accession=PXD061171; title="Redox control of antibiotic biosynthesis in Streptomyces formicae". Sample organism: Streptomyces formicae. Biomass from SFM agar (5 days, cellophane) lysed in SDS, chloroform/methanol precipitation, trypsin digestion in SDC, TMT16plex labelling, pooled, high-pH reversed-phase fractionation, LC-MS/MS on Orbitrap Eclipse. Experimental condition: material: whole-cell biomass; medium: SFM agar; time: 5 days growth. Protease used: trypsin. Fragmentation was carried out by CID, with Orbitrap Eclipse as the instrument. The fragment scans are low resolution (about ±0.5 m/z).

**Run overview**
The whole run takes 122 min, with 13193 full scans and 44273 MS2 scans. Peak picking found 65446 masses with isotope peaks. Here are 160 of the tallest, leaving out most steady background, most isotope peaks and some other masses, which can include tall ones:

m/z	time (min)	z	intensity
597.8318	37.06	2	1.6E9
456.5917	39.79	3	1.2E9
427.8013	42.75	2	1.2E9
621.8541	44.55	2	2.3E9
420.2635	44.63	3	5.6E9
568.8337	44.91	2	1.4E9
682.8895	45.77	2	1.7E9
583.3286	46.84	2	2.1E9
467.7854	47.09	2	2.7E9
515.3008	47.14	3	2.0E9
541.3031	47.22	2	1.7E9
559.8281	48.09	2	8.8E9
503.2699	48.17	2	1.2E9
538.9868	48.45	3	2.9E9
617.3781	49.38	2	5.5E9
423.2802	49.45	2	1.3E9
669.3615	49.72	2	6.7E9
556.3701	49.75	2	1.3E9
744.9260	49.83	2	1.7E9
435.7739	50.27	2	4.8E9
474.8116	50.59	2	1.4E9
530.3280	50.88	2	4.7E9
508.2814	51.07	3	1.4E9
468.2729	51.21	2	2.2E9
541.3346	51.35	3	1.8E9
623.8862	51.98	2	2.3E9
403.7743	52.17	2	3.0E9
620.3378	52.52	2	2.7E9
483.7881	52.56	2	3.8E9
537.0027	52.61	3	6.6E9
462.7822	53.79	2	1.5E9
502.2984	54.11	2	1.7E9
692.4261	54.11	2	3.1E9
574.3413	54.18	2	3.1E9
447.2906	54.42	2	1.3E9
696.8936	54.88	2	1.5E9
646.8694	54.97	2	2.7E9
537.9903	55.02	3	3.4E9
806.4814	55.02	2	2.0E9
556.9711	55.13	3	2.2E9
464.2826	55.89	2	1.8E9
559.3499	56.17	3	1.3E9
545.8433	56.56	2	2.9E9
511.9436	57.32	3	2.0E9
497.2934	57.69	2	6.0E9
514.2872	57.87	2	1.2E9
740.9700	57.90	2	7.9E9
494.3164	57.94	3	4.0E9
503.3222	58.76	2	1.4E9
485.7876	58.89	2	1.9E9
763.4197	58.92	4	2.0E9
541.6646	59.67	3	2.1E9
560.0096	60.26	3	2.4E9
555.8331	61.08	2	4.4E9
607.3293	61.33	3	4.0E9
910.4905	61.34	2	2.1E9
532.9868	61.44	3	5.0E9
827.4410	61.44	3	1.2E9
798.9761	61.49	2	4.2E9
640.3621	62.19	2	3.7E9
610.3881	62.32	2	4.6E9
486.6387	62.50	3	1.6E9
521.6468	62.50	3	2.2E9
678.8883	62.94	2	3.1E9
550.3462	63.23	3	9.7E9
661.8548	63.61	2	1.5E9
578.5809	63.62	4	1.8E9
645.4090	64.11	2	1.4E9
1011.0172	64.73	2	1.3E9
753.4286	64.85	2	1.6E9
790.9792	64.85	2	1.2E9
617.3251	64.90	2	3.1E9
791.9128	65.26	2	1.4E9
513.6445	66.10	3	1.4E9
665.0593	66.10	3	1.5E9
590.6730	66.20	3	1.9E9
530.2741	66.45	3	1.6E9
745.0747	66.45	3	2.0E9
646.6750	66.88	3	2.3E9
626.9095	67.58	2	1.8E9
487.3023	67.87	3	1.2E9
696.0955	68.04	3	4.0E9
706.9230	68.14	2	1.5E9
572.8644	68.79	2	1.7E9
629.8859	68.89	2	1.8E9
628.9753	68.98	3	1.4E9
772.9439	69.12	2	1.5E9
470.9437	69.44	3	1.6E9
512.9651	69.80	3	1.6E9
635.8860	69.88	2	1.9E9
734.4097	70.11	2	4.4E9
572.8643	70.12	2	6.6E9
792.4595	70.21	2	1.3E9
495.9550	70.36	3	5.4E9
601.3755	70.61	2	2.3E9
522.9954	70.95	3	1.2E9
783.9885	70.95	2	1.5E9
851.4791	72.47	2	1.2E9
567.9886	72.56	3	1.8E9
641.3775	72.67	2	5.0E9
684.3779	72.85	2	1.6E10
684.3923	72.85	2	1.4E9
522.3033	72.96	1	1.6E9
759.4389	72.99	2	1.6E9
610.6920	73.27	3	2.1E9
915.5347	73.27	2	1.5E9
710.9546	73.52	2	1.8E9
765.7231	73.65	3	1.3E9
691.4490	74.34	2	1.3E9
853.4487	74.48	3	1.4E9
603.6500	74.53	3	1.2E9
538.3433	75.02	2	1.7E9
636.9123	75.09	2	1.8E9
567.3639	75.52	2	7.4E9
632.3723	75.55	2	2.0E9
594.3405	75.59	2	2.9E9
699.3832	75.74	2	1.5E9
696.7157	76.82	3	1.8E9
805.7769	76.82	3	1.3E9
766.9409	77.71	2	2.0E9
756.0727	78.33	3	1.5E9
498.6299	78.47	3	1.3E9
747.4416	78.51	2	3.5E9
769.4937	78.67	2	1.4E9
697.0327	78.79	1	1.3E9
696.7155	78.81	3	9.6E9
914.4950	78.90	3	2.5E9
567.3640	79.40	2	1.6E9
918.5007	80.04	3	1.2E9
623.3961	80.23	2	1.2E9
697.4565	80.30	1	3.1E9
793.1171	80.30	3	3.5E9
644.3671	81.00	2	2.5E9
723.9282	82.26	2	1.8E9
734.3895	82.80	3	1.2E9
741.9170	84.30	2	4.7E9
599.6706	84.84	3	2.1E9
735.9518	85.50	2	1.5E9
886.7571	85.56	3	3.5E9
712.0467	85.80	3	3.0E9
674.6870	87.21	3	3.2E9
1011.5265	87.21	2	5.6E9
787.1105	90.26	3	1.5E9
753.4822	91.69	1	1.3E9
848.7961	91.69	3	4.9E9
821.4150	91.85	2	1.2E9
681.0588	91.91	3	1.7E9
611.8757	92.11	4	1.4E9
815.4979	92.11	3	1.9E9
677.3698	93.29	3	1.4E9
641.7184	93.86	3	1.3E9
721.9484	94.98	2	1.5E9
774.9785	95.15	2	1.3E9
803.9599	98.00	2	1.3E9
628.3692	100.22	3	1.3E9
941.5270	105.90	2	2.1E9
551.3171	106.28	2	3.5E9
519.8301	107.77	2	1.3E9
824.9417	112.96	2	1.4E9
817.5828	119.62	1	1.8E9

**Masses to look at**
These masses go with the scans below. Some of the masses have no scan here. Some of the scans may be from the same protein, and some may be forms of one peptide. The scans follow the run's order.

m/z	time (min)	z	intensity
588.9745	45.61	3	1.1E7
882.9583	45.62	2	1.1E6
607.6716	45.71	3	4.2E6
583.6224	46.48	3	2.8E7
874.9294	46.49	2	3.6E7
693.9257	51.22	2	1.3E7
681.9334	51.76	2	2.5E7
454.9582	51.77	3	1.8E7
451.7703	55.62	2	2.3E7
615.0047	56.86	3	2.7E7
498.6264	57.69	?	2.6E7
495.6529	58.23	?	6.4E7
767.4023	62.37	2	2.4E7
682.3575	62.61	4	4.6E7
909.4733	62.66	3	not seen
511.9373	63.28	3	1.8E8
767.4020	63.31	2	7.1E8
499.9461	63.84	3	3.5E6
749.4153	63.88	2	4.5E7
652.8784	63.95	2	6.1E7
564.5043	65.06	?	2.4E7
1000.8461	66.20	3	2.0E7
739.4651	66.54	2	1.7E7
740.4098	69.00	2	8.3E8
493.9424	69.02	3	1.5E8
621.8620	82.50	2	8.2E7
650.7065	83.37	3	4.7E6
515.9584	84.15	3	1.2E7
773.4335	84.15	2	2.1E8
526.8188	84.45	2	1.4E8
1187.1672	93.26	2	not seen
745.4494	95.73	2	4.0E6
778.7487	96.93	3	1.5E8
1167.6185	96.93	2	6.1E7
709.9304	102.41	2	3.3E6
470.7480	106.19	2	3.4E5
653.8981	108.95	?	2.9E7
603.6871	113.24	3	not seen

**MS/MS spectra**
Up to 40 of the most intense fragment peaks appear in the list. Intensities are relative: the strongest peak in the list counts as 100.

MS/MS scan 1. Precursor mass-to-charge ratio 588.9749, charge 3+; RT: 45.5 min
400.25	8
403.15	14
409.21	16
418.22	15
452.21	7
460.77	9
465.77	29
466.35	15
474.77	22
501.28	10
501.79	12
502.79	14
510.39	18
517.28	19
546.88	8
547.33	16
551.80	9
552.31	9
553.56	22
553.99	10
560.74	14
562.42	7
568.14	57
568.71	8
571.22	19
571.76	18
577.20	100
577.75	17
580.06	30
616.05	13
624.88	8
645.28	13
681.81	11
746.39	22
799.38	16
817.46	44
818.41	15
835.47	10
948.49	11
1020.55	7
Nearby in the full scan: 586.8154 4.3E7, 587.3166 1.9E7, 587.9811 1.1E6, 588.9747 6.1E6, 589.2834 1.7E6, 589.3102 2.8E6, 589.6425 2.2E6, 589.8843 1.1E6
Labelled peaks:
y8-H2O++: 400.25
y4: 403.15
y8++ or b8-H2O++: 409.21
b8++: 418.22
y9++ or b9-H2O++: 465.77
b9++: 474.77
b10-H2O++: 501.28
b10++: 510.39
y5: 517.28
b11-H2O++: 551.80
b11++: 560.74
b12-H2O++: 616.05
b12++: 624.88
y6: 645.28
b13++: 681.81
y7: 746.39
y8-H2O: 799.38
y8: 817.46
y8 iso1: 818.41
b8: 835.47
b9: 948.49
Best match: GHLAQLNTIATQNGGNR
Probability correct: 0.90
Protein: Bifunctional protein (KY5_1314c, A0A291Q3Z8)

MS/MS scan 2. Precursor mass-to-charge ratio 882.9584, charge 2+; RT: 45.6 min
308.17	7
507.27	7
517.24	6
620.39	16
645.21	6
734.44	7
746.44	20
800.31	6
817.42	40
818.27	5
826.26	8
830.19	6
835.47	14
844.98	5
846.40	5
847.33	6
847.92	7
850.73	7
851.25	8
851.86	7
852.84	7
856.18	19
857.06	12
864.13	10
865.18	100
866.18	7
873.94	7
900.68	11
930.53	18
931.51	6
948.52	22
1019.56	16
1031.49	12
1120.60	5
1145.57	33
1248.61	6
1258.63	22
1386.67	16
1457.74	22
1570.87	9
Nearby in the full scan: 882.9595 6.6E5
Same neutral mass as scan 1, in a different charge state and at about the same time. Shared peaks include scan 1's b8, b9, y5, y6, y7 and y8.
Labelled peaks:
b3: 308.17
b5: 507.27
y5: 517.24
b6: 620.39
y6: 645.21
b7: 734.44
y7: 746.44
y8-NH3: 800.31
y8: 817.42
y8 iso1: 818.27
b8: 835.47
p-H2O++: 873.94
y9 or b9-H2O: 930.53
b9: 948.52
b10: 1019.56
y10: 1031.49
b11: 1120.60
y11: 1145.57
b12: 1248.61
y12: 1258.63
y13: 1386.67
y14: 1457.74
y15: 1570.87
Best match: GHLAQLNTIATQNGGNR
Probability correct: 0.99
Protein: Bifunctional protein (KY5_1314c, A0A291Q3Z8)

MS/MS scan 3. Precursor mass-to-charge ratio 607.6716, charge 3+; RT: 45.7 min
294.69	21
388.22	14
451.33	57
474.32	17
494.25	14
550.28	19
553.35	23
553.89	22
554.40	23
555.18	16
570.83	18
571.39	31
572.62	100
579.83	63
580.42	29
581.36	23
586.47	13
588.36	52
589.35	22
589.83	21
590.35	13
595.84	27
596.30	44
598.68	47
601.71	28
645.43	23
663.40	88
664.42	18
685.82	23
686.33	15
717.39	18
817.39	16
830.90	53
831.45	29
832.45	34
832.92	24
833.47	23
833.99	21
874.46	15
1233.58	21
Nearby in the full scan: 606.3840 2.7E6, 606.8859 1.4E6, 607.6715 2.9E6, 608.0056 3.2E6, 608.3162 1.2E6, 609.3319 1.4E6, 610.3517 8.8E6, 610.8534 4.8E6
Labelled peaks:
y2++: 294.69
y1: 451.33
y5++: 474.32
b3: 550.28
y7-H2O++: 570.83
y7++: 579.83
y2: 588.36
y2 iso1: 589.35
p-H2O+++: 601.71
b4-H2O: 645.43
b4: 663.40
b4 iso1: 664.42
b10++: 685.82
y3: 717.39
b6: 874.46
b9: 1233.58
Best match: [TMTpro]-SASIPNTEEHK[TMTpro]
Probability correct: 0.99
Protein: Bifunctional protein (KY5_1314c, A0A291Q3Z8)

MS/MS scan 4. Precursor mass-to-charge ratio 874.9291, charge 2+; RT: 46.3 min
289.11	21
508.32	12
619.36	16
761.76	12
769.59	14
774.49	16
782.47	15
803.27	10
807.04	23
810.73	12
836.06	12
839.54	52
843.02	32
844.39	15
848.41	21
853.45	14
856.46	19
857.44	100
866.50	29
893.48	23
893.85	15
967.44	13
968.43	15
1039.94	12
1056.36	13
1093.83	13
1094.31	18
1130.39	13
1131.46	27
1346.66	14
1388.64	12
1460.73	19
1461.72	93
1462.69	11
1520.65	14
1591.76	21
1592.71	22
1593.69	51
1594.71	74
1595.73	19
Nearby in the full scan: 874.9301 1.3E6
Labelled peaks:
y3: 289.11
b4: 619.36
b5: 782.47
b6: 839.54
y9-NH3: 893.48
y10: 967.44
y11: 1130.39
b12: 1460.73
Best match: [TMTpro]-GGTVYGSYGAQN[Deamidated]GGR
Probability correct: 0.55
Protein: Putative large secreted protein (KY5_1825, A0A291Q5T2), if the peptide is right

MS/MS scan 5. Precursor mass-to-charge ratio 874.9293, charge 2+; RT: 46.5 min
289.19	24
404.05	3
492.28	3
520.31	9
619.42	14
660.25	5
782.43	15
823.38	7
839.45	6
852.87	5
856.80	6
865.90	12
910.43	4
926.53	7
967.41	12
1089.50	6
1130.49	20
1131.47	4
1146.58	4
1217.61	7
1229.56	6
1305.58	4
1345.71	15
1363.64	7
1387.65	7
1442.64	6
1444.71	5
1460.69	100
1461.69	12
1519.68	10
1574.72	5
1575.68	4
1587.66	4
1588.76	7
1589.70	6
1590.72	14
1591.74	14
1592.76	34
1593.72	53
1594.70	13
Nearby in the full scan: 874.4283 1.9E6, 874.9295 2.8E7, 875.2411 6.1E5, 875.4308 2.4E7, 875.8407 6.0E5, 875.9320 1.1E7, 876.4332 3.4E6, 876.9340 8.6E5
Labelled peaks:
y3: 289.19
y4: 404.05
a3: 492.28
b3: 520.31
b4: 619.42
y7: 660.25
b5: 782.43
y8: 823.38
b6: 839.45
p-H2O++: 865.90
y9: 910.43
b7: 926.53
y10: 967.41
b8: 1089.50
y11: 1130.49
y11 iso1: 1131.47
b9: 1146.58
b10: 1217.61
y12: 1229.56
b11: 1345.71
y14: 1387.65
b12-H2O: 1442.64
b12: 1460.69
b12 iso1: 1461.69
b14: 1574.72
b14 iso1: 1575.68
Best match: [TMTpro]-GGTVYGSYGAQN[Deamidated]GGR
Probability correct: 0.99
Protein: Putative large secreted protein (KY5_1825, A0A291Q5T2)

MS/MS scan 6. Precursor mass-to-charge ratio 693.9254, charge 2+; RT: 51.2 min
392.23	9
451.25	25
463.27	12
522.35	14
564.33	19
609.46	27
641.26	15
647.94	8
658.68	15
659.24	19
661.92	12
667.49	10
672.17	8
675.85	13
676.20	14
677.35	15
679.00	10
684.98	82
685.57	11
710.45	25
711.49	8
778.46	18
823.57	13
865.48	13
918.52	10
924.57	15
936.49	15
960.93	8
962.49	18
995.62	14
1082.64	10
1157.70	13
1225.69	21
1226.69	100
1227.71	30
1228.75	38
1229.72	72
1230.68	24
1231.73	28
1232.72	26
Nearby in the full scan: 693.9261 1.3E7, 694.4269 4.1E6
Labelled peaks:
b1: 392.23
y1: 451.25
b2: 463.27
y2: 522.35
b3: 564.33
y3: 609.46
b4: 677.35
p-H2O++: 684.98
y4: 710.45
y4 iso1: 711.49
b5: 778.46
y5: 823.57
b6: 865.48
b7-H2O: 918.52
y6: 924.57
b7: 936.49
y7: 995.62
Best match: [TMTpro]-SATLTSAK[TMTpro]
Probability correct: 0.99
Protein: Bifunctional protein (KY5_1314c, A0A291Q3Z8)

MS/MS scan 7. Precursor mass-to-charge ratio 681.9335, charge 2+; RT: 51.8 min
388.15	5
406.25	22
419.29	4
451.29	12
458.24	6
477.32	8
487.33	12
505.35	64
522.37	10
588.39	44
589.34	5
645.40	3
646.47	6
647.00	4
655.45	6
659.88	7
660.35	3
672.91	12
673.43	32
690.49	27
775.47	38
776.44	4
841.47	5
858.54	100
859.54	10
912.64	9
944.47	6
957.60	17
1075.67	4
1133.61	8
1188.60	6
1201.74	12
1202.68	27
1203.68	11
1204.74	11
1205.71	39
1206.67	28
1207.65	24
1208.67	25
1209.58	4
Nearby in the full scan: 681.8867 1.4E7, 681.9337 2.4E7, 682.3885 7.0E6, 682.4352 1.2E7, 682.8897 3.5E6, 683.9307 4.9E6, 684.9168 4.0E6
Labelled peaks:
b1: 406.25
y1: 451.29
a2: 477.32
b2-H2O: 487.33
b2: 505.35
y2: 522.37
a4: 645.40
b4-H2O: 655.45
p-H2O++: 672.91
y4: 690.49
y6: 858.54
y6 iso1: 859.54
b7: 912.64
y7: 957.60
Best match: [TMTpro]-TVPAPAAK[TMTpro]
Probability correct: 0.99
Protein: Protein RecA (recA, A0A291QH82)

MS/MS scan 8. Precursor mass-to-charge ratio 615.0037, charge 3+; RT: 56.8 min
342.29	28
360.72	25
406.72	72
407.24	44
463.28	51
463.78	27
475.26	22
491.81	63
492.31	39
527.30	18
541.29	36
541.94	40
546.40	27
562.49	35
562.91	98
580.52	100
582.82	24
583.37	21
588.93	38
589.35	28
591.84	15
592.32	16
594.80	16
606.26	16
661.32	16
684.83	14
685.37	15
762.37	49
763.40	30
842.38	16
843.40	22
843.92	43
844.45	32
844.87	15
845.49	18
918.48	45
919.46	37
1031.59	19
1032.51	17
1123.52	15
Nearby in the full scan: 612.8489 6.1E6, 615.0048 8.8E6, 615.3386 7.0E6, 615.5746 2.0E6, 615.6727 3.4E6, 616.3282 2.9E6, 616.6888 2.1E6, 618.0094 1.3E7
Labelled peaks:
b4++: 342.29
b5++: 406.72
b6++: 463.28
y4: 475.26
b7++: 491.81
b8++: 541.29
b3: 546.40
b9-H2O++: 582.82
b9++: 592.32
y6: 661.32
y13++ or b11++: 684.83
y7: 762.37
y7 iso1: 763.40
y8-H2O: 843.40
y9: 918.48
y10: 1031.59
Best match: [TMTpro]-AVAHELGVTADSVNR
Probability correct: 0.99
Protein: Putative terminal protein (KY5_0003, A0A291Q087)

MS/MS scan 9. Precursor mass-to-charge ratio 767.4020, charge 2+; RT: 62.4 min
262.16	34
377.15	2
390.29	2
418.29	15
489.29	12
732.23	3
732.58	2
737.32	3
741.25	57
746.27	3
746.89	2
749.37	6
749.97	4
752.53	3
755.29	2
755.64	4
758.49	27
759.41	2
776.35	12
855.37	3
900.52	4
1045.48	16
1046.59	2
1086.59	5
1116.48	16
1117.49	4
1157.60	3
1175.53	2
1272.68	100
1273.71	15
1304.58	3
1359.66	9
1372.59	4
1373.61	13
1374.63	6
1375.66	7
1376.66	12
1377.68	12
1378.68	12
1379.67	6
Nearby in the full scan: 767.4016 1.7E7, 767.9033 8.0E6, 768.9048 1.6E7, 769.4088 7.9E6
Labelled peaks:
y2: 262.16
y3: 377.15
a1: 390.29
b1: 418.29
b2: 489.29
y7: 776.35
b7: 900.52
y10: 1045.48
y10 iso1: 1046.59
b8: 1086.59
y11: 1116.48
y11 iso1: 1117.49
b9: 1157.60
b10: 1272.68
b10 iso1: 1273.71
b11: 1359.66
Best match: [TMTpro]-IAPGDAAWADSR
Probability correct: 0.99
Protein: Putative large secreted protein (KY5_1825, A0A291Q5T2)

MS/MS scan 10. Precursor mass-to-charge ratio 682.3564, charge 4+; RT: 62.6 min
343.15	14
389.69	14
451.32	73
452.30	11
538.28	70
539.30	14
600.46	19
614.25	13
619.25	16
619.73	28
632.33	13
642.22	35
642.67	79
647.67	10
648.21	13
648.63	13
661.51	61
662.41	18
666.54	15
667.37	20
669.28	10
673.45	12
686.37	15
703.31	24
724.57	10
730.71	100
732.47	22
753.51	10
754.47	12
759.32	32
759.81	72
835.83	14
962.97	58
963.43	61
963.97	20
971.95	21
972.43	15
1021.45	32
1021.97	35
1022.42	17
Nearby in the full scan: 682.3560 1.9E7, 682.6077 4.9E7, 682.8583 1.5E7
Labelled peaks:
b4++: 389.69
y1: 451.32
y1 iso1: 452.30
y2: 538.28
y2 iso1: 539.30
b9++ or y3-H2O: 667.37
b11++: 754.47
b12++: 835.83
b15-H2O++: 962.97
b15++: 971.95
b16++: 1021.97
Best match: [TMTpro]-DTTRPGLQC[Carbamidomethyl]SSYQGSVFSK[TMTpro]
Probability correct: 0.90
Protein: Bifunctional protein (KY5_1314c, A0A291Q3Z8)

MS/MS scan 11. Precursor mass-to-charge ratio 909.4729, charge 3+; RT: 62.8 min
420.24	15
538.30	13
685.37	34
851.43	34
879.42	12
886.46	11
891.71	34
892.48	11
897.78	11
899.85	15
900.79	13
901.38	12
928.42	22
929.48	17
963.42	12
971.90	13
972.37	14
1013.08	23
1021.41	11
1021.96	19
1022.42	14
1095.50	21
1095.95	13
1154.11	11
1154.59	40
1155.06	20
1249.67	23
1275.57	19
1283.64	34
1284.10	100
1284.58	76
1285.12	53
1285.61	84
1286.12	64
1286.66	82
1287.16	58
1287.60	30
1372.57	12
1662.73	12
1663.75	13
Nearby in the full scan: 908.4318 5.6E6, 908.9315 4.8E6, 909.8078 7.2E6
The same neutral mass as scan 10, in a different charge state and at about the same time. The peaks in common include scan 10's b15++, b16++ and y2.
Labelled peaks:
b1: 420.24
y2: 538.30
y3: 685.37
y13++: 897.78
b13++: 899.85
y6 or b14++: 928.42
b15-NH3++ or b15-H2O++: 963.42
b15++: 972.37
b16++: 1021.96
y18++: 1154.11
Best match: [TMTpro]-DTTRPGLQC[Carbamidomethyl]SSYQGSVFSK[TMTpro]
Probability correct: 0.90
Protein: Bifunctional protein (KY5_1314c, A0A291Q3Z8)

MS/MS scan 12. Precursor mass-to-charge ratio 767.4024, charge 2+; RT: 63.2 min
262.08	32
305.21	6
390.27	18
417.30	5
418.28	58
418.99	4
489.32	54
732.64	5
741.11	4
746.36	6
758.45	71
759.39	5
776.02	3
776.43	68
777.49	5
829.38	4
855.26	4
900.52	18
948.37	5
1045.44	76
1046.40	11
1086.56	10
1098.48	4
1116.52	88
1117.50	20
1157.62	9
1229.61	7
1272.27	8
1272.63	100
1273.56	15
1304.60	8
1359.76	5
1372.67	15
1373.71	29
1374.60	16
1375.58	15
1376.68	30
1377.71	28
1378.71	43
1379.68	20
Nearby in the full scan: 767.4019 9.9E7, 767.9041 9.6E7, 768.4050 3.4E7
Same precursor as scan 9. Recurring here: that scan's b8, b9, b10, b11, y2, y7, y10 and y11.
Labelled peaks:
y2: 262.08
a1: 390.27
b1: 418.28
b2: 489.32
y7: 776.43
y7 iso1: 777.49
b6: 829.38
b7: 900.52
y9: 948.37
y10: 1045.44
y10 iso1: 1046.40
b8: 1086.56
y11-H2O: 1098.48
y11: 1116.52
y11 iso1: 1117.50
b9: 1157.62
b10: 1272.63
b10 iso1: 1273.56
b11: 1359.76
Best match: [TMTpro]-IAPGDAAWADSR
Probability correct: 0.99
Protein: Putative large secreted protein (KY5_1825, A0A291Q5T2)

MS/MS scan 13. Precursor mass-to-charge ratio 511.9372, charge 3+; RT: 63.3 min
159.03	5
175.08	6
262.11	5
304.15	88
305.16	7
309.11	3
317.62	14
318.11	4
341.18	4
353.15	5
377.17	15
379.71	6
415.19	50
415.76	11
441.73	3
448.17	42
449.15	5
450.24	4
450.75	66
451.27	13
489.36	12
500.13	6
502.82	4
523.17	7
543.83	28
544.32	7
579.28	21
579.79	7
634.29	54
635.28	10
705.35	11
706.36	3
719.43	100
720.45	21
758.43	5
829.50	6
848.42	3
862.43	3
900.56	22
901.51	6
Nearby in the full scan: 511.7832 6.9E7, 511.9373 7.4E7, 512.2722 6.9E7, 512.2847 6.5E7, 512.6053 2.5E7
The same neutral mass as scan 9, at another charge. Shared peaks include that scan's b2, b7, y2 and y3.
Labelled peaks:
Imm-W: 159.03
y1: 175.08
y2: 262.11
y5++: 317.62
y6++: 353.15
y3: 377.17
b6++: 415.19
b7-H2O++: 441.73
y4: 448.17
y4 iso1: 449.15
b7++: 450.75
b2: 489.36
y10++: 523.17
b8++: 543.83
b9++: 579.28
y5: 634.29
y5 iso1: 635.28
y6: 705.35
y6 iso1: 706.36
b5: 758.43
b6: 829.50
b7: 900.56
b7 iso1: 901.51
Best match: [TMTpro]-IAPGDAAWADSR
Probability correct: 0.99
Protein: Putative large secreted protein (KY5_1825, A0A291Q5T2)

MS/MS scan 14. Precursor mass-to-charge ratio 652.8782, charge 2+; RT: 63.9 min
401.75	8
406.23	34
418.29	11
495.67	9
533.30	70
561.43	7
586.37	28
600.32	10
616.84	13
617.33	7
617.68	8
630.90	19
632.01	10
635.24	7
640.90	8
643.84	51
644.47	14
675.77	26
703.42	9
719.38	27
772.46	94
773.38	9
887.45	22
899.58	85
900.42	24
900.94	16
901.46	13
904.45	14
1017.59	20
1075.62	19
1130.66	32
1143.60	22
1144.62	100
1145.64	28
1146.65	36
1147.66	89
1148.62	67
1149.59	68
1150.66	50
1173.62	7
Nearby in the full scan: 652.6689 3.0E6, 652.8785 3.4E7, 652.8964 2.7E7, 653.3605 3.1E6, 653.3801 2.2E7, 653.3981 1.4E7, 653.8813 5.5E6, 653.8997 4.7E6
Labelled peaks:
b1: 418.29
b2: 533.30
y5: 586.37
p-H2O++: 643.84
b4: 719.38
y7: 772.46
y7 iso1: 773.38
y8: 887.45
b6: 904.45
b7: 1017.59
b8: 1130.66
Best match: [TMTpro]-LDGEQGILR
Probability correct: 0.99
Protein: Citrate synthase (KY5_2891c, A0A291Q874)

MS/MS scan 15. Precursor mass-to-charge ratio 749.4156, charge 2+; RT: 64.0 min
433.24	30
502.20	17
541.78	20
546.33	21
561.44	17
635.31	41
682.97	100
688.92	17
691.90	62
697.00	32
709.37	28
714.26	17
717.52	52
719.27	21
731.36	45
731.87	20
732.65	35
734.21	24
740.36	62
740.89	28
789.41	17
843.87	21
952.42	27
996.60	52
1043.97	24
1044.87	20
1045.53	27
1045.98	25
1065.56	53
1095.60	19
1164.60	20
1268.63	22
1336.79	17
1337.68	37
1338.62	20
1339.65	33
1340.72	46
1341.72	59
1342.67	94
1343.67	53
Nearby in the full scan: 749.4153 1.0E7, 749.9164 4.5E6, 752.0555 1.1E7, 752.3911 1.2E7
Labelled peaks:
b1: 433.24
y4: 502.20
b2: 546.33
b9++: 682.97
b3: 709.37
p-H2O++: 740.36
y7: 789.41
y8: 952.42
b6: 996.60
y9: 1065.56
b7: 1095.60
a9: 1336.79
Best match: [TMTpro]-QIYTGEVLRD
Probability correct: 0.99
Protein: Citrate synthase (KY5_2891c, A0A291Q874)

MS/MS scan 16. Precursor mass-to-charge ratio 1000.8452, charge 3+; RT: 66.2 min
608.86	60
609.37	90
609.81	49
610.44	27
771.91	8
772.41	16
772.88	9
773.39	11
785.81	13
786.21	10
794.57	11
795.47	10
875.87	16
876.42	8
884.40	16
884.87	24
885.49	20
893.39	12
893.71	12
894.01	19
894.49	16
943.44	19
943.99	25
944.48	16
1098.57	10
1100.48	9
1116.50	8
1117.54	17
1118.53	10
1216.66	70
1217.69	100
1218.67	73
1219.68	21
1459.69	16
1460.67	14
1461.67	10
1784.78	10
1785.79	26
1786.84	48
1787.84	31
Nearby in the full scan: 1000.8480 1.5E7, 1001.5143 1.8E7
Labelled peaks:
y8++: 608.86
y11++: 771.91
b7-NH3: 786.21
y4: 794.57
b18-NH3++ or b18-H2O++: 884.40
b18++: 893.39
y16++: 943.44
b10-H2O: 1098.57
b10: 1116.50
y8: 1216.66
b18: 1784.78
Best match: THTAQYTLTVGGGGNPTQPPDIDVEK[TMTpro]
Probability correct: 0.60
Protein: Bifunctional protein (KY5_1314c, A0A291Q3Z8), if the peptide is right

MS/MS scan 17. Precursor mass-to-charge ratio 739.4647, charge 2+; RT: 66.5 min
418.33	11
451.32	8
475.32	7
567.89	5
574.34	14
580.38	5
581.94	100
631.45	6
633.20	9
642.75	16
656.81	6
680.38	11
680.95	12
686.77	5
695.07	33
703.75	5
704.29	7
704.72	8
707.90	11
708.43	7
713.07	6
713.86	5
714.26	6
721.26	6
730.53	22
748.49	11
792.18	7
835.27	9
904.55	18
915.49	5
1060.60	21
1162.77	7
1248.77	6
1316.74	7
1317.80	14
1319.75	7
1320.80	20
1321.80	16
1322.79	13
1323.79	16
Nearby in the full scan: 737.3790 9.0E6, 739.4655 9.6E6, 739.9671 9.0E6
Labelled peaks:
b1: 418.33
b2: 475.32
b3: 574.34
b6++: 581.94
b4: 631.45
b8++: 695.07
y4: 748.49
y6: 904.55
y8: 1060.60
b6: 1162.77
Best match: [TMTpro]-LGVGVK[TMTpro]PEA
Probability correct: 0.99
Protein: Protein RecA (recA, A0A291QH82)

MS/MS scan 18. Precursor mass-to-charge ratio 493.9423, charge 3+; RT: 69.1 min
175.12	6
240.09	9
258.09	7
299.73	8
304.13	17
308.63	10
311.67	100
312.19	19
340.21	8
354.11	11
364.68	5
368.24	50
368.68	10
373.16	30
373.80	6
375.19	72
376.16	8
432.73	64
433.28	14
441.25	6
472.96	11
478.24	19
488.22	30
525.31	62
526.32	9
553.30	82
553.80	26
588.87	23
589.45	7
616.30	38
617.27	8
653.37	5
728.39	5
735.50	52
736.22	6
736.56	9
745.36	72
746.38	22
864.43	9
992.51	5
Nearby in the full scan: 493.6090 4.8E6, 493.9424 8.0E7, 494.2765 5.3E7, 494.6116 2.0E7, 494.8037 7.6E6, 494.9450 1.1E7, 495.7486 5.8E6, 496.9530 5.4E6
Labelled peaks:
y1: 175.12
y5-H2O++: 299.73
y2: 304.13
y5++: 308.63
b3++: 311.67
b4++: 368.24
y6++: 373.16
y3: 375.19
y3 iso1: 376.16
b5++: 432.73
y8++: 478.24
y4: 488.22
b2: 525.31
b2 iso1: 526.32
b7++: 553.30
b8++: 588.87
y5: 616.30
y5 iso1: 617.27
b9++: 653.37
y6-NH3: 728.39
b4: 735.50
y6: 745.36
y6 iso1: 746.38
b5: 864.43
b6: 992.51
Best match: [TMTpro]-GYPIEQLAER
Probability correct: 0.99
Protein: Citrate synthase (KY5_2891c, A0A291Q874)

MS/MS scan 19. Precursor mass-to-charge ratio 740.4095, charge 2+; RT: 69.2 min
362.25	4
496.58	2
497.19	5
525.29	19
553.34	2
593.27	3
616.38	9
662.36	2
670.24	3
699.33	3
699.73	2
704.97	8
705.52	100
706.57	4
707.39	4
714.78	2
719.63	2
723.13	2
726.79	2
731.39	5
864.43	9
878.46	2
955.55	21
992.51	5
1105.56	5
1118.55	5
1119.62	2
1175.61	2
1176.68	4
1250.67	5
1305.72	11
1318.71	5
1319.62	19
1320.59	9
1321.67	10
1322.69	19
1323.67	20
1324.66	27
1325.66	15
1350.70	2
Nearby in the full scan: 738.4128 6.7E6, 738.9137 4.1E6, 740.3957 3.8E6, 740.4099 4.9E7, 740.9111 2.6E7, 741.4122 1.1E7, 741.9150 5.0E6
The same neutral mass as scan 18, at another charge and at about the same time. Shared peaks include scan 18's b2, b5, b6 and y5.
Labelled peaks:
b1: 362.25
a2: 497.19
b2: 525.29
y5: 616.38
a4: 707.39
p-H2O++: 731.39
b5: 864.43
y8: 955.55
b6: 992.51
b7: 1105.56
y9: 1118.55
y9 iso1: 1119.62
b8: 1176.68
b9: 1305.72
Best match: [TMTpro]-GYPIEQLAER
Probability correct: 0.99
Protein: Citrate synthase (KY5_2891c, A0A291Q874)

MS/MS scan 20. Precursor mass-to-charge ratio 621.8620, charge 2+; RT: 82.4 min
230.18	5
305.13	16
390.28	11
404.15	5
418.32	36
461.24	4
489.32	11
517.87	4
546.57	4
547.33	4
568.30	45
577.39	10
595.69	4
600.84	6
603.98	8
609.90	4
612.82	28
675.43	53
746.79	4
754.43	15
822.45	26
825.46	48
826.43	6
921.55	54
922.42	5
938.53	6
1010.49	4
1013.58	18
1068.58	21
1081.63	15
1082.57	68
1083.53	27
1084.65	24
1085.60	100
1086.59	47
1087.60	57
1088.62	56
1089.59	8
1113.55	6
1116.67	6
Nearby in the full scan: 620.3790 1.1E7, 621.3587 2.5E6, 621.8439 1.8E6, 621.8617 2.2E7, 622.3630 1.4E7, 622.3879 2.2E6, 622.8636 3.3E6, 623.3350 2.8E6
Labelled peaks:
y2-NH3: 305.13
a1: 390.28
b1: 418.32
b2: 489.32
y4: 568.30
p-H2O++: 612.82
b4: 675.43
y6: 754.43
b5: 822.45
y7: 825.46
y7 iso1: 826.43
b6: 921.55
b6 iso1: 922.42
b7: 1068.58
Best match: [TMTpro]-LAGEFVFR
Probability correct: 0.99
Protein: Putative large secreted protein (KY5_1825, A0A291Q5T2)

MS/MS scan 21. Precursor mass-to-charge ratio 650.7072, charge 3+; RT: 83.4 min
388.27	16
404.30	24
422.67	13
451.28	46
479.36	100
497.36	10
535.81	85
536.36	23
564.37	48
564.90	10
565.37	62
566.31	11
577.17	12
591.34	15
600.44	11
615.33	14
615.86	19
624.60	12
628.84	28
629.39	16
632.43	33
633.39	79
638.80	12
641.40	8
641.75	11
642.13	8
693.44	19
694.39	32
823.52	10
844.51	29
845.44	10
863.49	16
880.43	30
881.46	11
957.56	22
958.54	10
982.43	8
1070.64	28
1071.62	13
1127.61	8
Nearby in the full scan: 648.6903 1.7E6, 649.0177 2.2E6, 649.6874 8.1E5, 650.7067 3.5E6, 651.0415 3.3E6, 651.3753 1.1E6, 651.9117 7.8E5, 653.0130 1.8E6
Labelled peaks:
b1: 404.30
y1: 451.28
b6++: 479.36
y6++: 497.36
b7++: 535.81
b8++: 564.37
y2: 565.37
y2 iso1: 566.31
b3: 600.44
b9++: 628.84
b10++: 693.44
y3: 694.39
y4: 823.52
b5: 844.51
b5 iso1: 845.44
y5-NH3: 863.49
y5: 880.43
y5 iso1: 881.46
b6: 957.56
b6 iso1: 958.54
b7: 1070.64
b7 iso1: 1071.62
b8: 1127.61
Best match: [TMTpro]-VPVEDLLGEENK[TMTpro]
Probability correct: 0.99
Protein: Butyryl-CoA dehydrogenase (KY5_2914c, A0A291Q8H4)

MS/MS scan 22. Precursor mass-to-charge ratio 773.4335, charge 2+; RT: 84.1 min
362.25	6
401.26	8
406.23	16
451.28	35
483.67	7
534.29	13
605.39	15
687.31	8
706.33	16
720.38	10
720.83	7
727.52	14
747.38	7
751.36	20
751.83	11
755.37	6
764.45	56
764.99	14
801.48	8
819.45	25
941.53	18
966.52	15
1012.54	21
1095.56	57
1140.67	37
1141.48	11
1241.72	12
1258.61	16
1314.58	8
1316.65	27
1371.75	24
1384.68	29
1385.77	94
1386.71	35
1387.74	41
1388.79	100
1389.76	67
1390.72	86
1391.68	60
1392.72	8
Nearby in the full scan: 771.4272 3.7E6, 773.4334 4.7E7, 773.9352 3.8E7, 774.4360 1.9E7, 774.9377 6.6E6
Labelled peaks:
b1: 406.23
y3: 451.28
b2: 534.29
b3: 605.39
b4: 706.33
y5: 727.52
p-H2O++: 764.45
b5-H2O: 801.48
b5: 819.45
y7: 941.53
b6: 966.52
y8: 1012.54
b7: 1095.56
y9: 1140.67
y9 iso1: 1141.48
b8-NH3: 1241.72
b8: 1258.61
b9: 1371.75
Best match: [TMTpro]-TQATIFEYIR
Probability correct: 0.50
Could also be: [TMTpro]-TQATIFEYLR - 0.50
These differ only by I and L, which have the same mass.
Protein: Cyclic dehypoxanthine futalosine synthase (mqnC, A0A291QE57)

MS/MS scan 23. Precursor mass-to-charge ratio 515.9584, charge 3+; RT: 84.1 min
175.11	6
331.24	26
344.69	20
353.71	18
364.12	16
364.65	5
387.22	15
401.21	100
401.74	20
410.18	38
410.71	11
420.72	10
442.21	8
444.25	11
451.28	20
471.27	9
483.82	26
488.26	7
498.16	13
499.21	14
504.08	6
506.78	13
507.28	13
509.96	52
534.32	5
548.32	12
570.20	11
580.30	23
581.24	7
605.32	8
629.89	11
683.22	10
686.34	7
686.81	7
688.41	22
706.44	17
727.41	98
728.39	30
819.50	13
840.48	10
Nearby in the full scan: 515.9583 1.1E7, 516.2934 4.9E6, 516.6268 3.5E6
Labelled peaks:
y1: 175.11
y5++: 364.12
b5-H2O++: 401.21
b5++: 410.18
y6++: 420.72
y3: 451.28
y7++: 471.27
b6++: 483.82
y8++: 506.78
p-H2O+++: 509.96
b2: 534.32
b7++: 548.32
y4: 580.30
y4 iso1: 581.24
b3: 605.32
b8++: 629.89
b9++: 686.34
b4-H2O: 688.41
b4: 706.44
y5: 727.41
y5 iso1: 728.39
b5: 819.50
y6: 840.48
Best match: [TMTpro]-TQATIFEYIR
Probability correct: 0.50
Could also be: [TMTpro]-TQATIFEYLR - 0.50
These differ only by I and L, which have the same mass.
Protein: Cyclic dehypoxanthine futalosine synthase (mqnC, A0A291QE57)

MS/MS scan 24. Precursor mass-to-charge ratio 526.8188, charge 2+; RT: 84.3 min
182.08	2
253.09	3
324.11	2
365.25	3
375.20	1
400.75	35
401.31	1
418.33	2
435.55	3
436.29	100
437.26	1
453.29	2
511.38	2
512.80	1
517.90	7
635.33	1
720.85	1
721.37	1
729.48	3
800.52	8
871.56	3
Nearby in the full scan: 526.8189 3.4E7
Labelled peaks:
y1: 182.08
y2: 253.09
y3: 324.11
b1: 418.33
p-H2O++: 517.90
b4: 729.48
b5: 800.52
b6: 871.56
Best match: [TMTpro]-LPTIAAY
Probability correct: 0.90
Protein: Citrate synthase (KY5_2891c, A0A291Q874)

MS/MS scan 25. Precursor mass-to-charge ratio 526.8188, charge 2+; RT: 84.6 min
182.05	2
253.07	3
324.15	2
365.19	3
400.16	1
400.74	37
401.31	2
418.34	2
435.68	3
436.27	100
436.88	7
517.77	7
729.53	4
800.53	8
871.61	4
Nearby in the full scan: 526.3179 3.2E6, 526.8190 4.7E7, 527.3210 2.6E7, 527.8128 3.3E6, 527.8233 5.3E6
Same precursor as scan 24 and at about the same time. The peaks in common include that scan's b1, b4, b5, b6, y1, y2 and y3.
Labelled peaks:
y1: 182.05
y2: 253.07
y3: 324.15
b1: 418.34
p-H2O++: 517.77
b4: 729.53
b5: 800.53
b6: 871.61
Best match: [TMTpro]-LPTIAAY
Probability correct: 0.99
Protein: Citrate synthase (KY5_2891c, A0A291Q874)

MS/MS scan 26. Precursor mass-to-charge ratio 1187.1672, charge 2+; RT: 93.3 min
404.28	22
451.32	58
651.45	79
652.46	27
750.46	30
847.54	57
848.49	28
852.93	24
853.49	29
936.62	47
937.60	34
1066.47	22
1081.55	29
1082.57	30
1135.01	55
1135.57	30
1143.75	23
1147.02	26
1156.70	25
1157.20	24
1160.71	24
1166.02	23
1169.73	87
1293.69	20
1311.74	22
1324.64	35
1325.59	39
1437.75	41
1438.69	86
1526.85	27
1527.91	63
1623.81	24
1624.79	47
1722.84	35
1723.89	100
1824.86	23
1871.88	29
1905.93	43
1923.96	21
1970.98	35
Labelled peaks:
b1: 404.28
y1: 451.32
y3: 651.45
y3 iso1: 652.46
y4: 750.46
b6: 847.54
b6 iso1: 848.49
y5: 936.62
y5 iso1: 937.60
b8: 1081.55
y7-H2O: 1160.71
b10: 1324.64
b11: 1437.75
y10: 1526.85
b12: 1623.81
b13: 1722.84
Best match: [TMTpro]-VVGATDAYNELWVTVK[TMTpro]
Probability correct: 0.99
Protein: Putative large secreted protein (KY5_1825, A0A291Q5T2)

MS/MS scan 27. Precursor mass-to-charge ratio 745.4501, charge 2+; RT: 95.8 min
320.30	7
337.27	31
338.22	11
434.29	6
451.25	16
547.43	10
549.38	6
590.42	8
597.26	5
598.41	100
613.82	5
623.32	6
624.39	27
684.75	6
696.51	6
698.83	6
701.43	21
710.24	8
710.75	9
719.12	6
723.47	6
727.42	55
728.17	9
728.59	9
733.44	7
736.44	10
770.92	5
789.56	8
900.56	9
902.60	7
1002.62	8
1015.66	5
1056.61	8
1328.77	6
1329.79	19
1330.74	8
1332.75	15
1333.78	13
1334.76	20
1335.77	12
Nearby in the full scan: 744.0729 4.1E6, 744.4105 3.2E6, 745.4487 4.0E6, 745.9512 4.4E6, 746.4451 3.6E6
Labelled peaks:
b1: 434.29
b2: 547.43
y6: 701.43
p-H2O++: 736.44
b4: 789.56
b5: 902.60
b6: 1015.66
y9: 1056.61
Best match: [TMTpro]-ELLELIQATR
Probability correct: 0.90
Protein: Uncharacterized protein (KY5_0590c, A0A291Q281)

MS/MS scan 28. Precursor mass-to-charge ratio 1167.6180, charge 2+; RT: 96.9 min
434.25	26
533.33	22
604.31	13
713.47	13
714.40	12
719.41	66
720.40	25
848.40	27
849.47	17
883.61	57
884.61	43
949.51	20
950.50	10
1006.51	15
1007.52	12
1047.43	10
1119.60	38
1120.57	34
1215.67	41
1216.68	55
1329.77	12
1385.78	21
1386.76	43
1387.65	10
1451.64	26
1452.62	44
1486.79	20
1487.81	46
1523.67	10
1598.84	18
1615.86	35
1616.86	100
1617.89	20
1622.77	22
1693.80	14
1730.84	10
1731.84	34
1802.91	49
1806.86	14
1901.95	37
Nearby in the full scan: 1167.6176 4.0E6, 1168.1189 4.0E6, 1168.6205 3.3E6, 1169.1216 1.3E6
Labelled peaks:
b1: 434.25
b2: 533.33
b3: 604.31
y7: 713.47
b4: 719.41
b4 iso1: 720.40
b5: 848.40
b5 iso1: 849.47
y9: 883.61
b6: 949.51
b6 iso1: 950.50
b7: 1006.51
b8: 1119.60
y12: 1215.67
y14: 1385.78
b11: 1451.64
y15: 1486.79
y16-NH3: 1598.84
y16: 1615.86
y17: 1730.84
Best match: [TMTpro]-EVADETGLGC[Carbamidomethyl]DAVALAAVLR
Probability correct: 0.99
Protein: L-fuco-beta-pyranose dehydrogenase (KY5_1356c, A0A291Q4I1)

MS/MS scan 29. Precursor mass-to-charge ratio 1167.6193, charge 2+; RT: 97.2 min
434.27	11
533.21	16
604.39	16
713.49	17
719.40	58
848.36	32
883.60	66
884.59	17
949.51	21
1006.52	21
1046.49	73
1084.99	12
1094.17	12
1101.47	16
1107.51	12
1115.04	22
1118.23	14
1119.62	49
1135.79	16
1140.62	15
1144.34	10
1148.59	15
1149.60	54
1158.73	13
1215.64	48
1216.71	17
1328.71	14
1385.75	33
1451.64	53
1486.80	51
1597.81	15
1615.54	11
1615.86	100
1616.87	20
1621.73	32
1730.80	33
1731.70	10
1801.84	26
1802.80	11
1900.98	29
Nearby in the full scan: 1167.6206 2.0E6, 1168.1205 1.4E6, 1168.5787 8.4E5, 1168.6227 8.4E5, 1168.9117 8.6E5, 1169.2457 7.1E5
Same precursor as scan 28 and at about the same time. Shared peaks include that scan's b11, y7, y9, y12, y14, y15, y16 and y17.
Labelled peaks:
b1: 434.27
b2: 533.21
b3: 604.39
y7: 713.49
b4: 719.40
b5: 848.36
y9: 883.60
y9 iso1: 884.59
b6: 949.51
b7: 1006.52
b8-H2O: 1101.47
b8: 1119.62
y11-H2O: 1140.62
a9: 1148.59
y12: 1215.64
y12 iso1: 1216.71
y13: 1328.71
y14: 1385.75
b11: 1451.64
y15: 1486.80
y16-H2O: 1597.81
y16: 1615.86
y16 iso1: 1616.87
b13: 1621.73
y17: 1730.80
y17 iso1: 1731.70
y18: 1801.84
y18 iso1: 1802.80
y19: 1900.98
Best match: [TMTpro]-EVADETGLGC[Carbamidomethyl]DAVALAAVLR
Probability correct: 0.99
Protein: L-fuco-beta-pyranose dehydrogenase (KY5_1356c, A0A291Q4I1)

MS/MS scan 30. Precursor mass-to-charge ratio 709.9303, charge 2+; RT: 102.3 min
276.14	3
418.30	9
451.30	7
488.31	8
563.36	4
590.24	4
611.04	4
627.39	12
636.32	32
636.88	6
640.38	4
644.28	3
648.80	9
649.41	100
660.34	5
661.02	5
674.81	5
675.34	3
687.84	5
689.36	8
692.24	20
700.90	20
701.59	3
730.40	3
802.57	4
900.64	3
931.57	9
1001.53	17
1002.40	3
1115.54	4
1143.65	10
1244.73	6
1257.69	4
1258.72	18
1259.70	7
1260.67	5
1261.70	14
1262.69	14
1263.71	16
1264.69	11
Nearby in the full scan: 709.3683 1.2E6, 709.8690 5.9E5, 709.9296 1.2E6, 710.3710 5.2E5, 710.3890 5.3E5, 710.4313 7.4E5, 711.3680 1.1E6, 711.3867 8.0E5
Labelled peaks:
b1: 418.30
y4: 488.31
b3: 590.24
b4: 689.36
p-H2O++: 700.90
y6: 730.40
b5: 802.57
y8: 900.64
b6: 931.57
y9: 1001.53
y9 iso1: 1002.40
b9: 1244.73
Best match: [TMTpro]-ITAVLEALER
Probability correct: 0.99
Protein: TOMM biosynthesis cyclodehydratase (Protein C) / TOMM biosynthesis docking scaffold (Protein D) (KY5_2308c, A0A291Q732)

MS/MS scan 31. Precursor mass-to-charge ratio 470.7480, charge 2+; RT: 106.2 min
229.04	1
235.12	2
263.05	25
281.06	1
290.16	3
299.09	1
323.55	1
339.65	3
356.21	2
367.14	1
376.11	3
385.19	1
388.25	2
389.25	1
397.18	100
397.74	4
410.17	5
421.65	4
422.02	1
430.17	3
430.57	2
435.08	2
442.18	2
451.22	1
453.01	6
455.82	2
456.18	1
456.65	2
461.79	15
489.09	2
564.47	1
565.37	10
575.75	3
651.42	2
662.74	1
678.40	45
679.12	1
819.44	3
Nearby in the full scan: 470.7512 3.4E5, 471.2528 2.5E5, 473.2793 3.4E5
Labelled peaks: -
Best match: no confident match

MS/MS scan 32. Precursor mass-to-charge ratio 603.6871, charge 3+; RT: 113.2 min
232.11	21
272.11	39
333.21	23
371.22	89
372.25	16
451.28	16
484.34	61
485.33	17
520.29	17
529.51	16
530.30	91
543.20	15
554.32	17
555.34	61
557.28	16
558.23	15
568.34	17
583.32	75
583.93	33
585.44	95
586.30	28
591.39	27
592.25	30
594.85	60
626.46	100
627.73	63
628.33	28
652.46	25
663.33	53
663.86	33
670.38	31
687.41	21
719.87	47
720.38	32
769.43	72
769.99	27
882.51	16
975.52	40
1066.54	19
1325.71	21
Labelled peaks:
y2: 272.11
y3: 371.22
y3 iso1: 372.25
y4: 484.34
y4 iso1: 485.33
b11++: 543.20
y5: 555.34
b6: 557.28
b12-H2O++: 583.32
b12++: 592.25
y6: 626.46
b13++: 627.73
b14++: 663.33
b7: 670.38
b15++: 719.87
b8 or b16++: 769.43
b9: 882.51
b11-H2O: 1066.54
b14: 1325.71
Best match: SGALDLIVIDSVAALVPR
Probability correct: 0.99
Protein: Protein RecA (recA, A0A291QH82)

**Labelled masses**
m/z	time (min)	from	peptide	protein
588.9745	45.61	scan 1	GHLAQLNTIATQNGGNR	Bifunctional protein (A0A291Q3Z8)
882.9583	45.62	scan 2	GHLAQLNTIATQNGGNR	Bifunctional protein (A0A291Q3Z8)
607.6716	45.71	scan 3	[TMTpro]-SASIPNTEEHK[TMTpro]	Bifunctional protein (A0A291Q3Z8)
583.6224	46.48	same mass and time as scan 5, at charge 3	[TMTpro]-GGTVYGSYGAQN[Deamidated]GGR	Putative large secreted protein (A0A291Q5T2)
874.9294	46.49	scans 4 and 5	[TMTpro]-GGTVYGSYGAQN[Deamidated]GGR	Putative large secreted protein (A0A291Q5T2)
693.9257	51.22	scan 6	[TMTpro]-SATLTSAK[TMTpro]	Bifunctional protein (A0A291Q3Z8)
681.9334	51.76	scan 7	[TMTpro]-TVPAPAAK[TMTpro]	recA
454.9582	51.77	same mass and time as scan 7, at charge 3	[TMTpro]-TVPAPAAK[TMTpro]	recA
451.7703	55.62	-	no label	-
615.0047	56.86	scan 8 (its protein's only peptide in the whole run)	[TMTpro]-AVAHELGVTADSVNR	Putative terminal protein (A0A291Q087) (rests on one peptide)
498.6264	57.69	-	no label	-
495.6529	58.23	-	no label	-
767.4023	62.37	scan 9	[TMTpro]-IAPGDAAWADSR	Putative large secreted protein (A0A291Q5T2)
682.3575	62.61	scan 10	[TMTpro]-DTTRPGLQC[Carbamidomethyl]SSYQGSVFSK[TMTpro]	Bifunctional protein (A0A291Q3Z8)
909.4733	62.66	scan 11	[TMTpro]-DTTRPGLQC[Carbamidomethyl]SSYQGSVFSK[TMTpro]	Bifunctional protein (A0A291Q3Z8)
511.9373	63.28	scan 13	[TMTpro]-IAPGDAAWADSR	Putative large secreted protein (A0A291Q5T2)
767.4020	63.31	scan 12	[TMTpro]-IAPGDAAWADSR	Putative large secreted protein (A0A291Q5T2)
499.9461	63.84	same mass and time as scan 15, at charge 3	[TMTpro]-QIYTGEVLRD	Citrate synthase (A0A291Q874)
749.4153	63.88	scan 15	[TMTpro]-QIYTGEVLRD	Citrate synthase (A0A291Q874)
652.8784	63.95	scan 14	[TMTpro]-LDGEQGILR	Citrate synthase (A0A291Q874)
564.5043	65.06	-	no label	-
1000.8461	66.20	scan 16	THTAQYTLTVGGGGNPTQPPDIDVEK[TMTpro] (uncertain)	Bifunctional protein (A0A291Q3Z8), if the peptide is right
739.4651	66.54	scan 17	[TMTpro]-LGVGVK[TMTpro]PEA	recA
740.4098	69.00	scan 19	[TMTpro]-GYPIEQLAER	Citrate synthase (A0A291Q874)
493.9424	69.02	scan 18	[TMTpro]-GYPIEQLAER	Citrate synthase (A0A291Q874)
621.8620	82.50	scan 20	[TMTpro]-LAGEFVFR	Putative large secreted protein (A0A291Q5T2)
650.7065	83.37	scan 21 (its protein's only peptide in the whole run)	[TMTpro]-VPVEDLLGEENK[TMTpro]	Butyryl-CoA dehydrogenase (A0A291Q8H4) (rests on one peptide)
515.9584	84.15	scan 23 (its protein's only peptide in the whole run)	[TMTpro]-TQATIFEYIR (I or L uncertain)	mqnC (rests on one peptide)
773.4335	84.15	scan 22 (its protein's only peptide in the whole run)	[TMTpro]-TQATIFEYIR (I or L uncertain)	mqnC (rests on one peptide)
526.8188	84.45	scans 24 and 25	[TMTpro]-LPTIAAY	Citrate synthase (A0A291Q874)
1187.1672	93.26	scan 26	[TMTpro]-VVGATDAYNELWVTVK[TMTpro]	Putative large secreted protein (A0A291Q5T2)
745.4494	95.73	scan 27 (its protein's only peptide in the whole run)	[TMTpro]-ELLELIQATR	Uncharacterized protein (A0A291Q281) (rests on one peptide)
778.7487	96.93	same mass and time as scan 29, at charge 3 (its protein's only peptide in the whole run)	[TMTpro]-EVADETGLGC[Carbamidomethyl]DAVALAAVLR	L-fuco-beta-pyranose dehydrogenase (A0A291Q4I1) (rests on one peptide)
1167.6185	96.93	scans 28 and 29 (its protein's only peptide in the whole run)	[TMTpro]-EVADETGLGC[Carbamidomethyl]DAVALAAVLR	L-fuco-beta-pyranose dehydrogenase (A0A291Q4I1) (rests on one peptide)
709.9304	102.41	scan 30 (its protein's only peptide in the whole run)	[TMTpro]-ITAVLEALER	TOMM biosynthesis cyclodehydratase (Protein C) / TOMM biosynthesis docking scaffold (Protein D) (A0A291Q732) (rests on one peptide)
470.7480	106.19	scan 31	no label	-
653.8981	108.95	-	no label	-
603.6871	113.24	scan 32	SGALDLIVIDSVAALVPR	recA

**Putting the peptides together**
- Scans 1, 2, 3, 6, 10 and 11: 4 peptides of Bifunctional protein (KY5_1314c, A0A291Q3Z8). These scans cover residues 229-247, 409-419, 482-489 and 640-656 of its 1063 residues. Scan 16 may belong here too.
- Scans 5, 9, 12, 13, 20 and 26: 4 peptides of Putative large secreted protein (KY5_1825, A0A291Q5T2). These scans cover residues 203-218, 227-241, 445-456 and 459-466 of its 612 residues. Scan 4 may belong here too.
- Scans 7, 17 and 32: 3 peptides of Protein RecA (recA, A0A291QH82). These scans cover residues 135-152, 327-335 and 356-363 of its 374 residues.
- Scans 14, 15, 18, 19, 24 and 25: 4 peptides of Citrate synthase (KY5_2891c, A0A291Q874). These scans cover residues 63-71, 74-83, 172-178 and 416-425 of its 432 residues.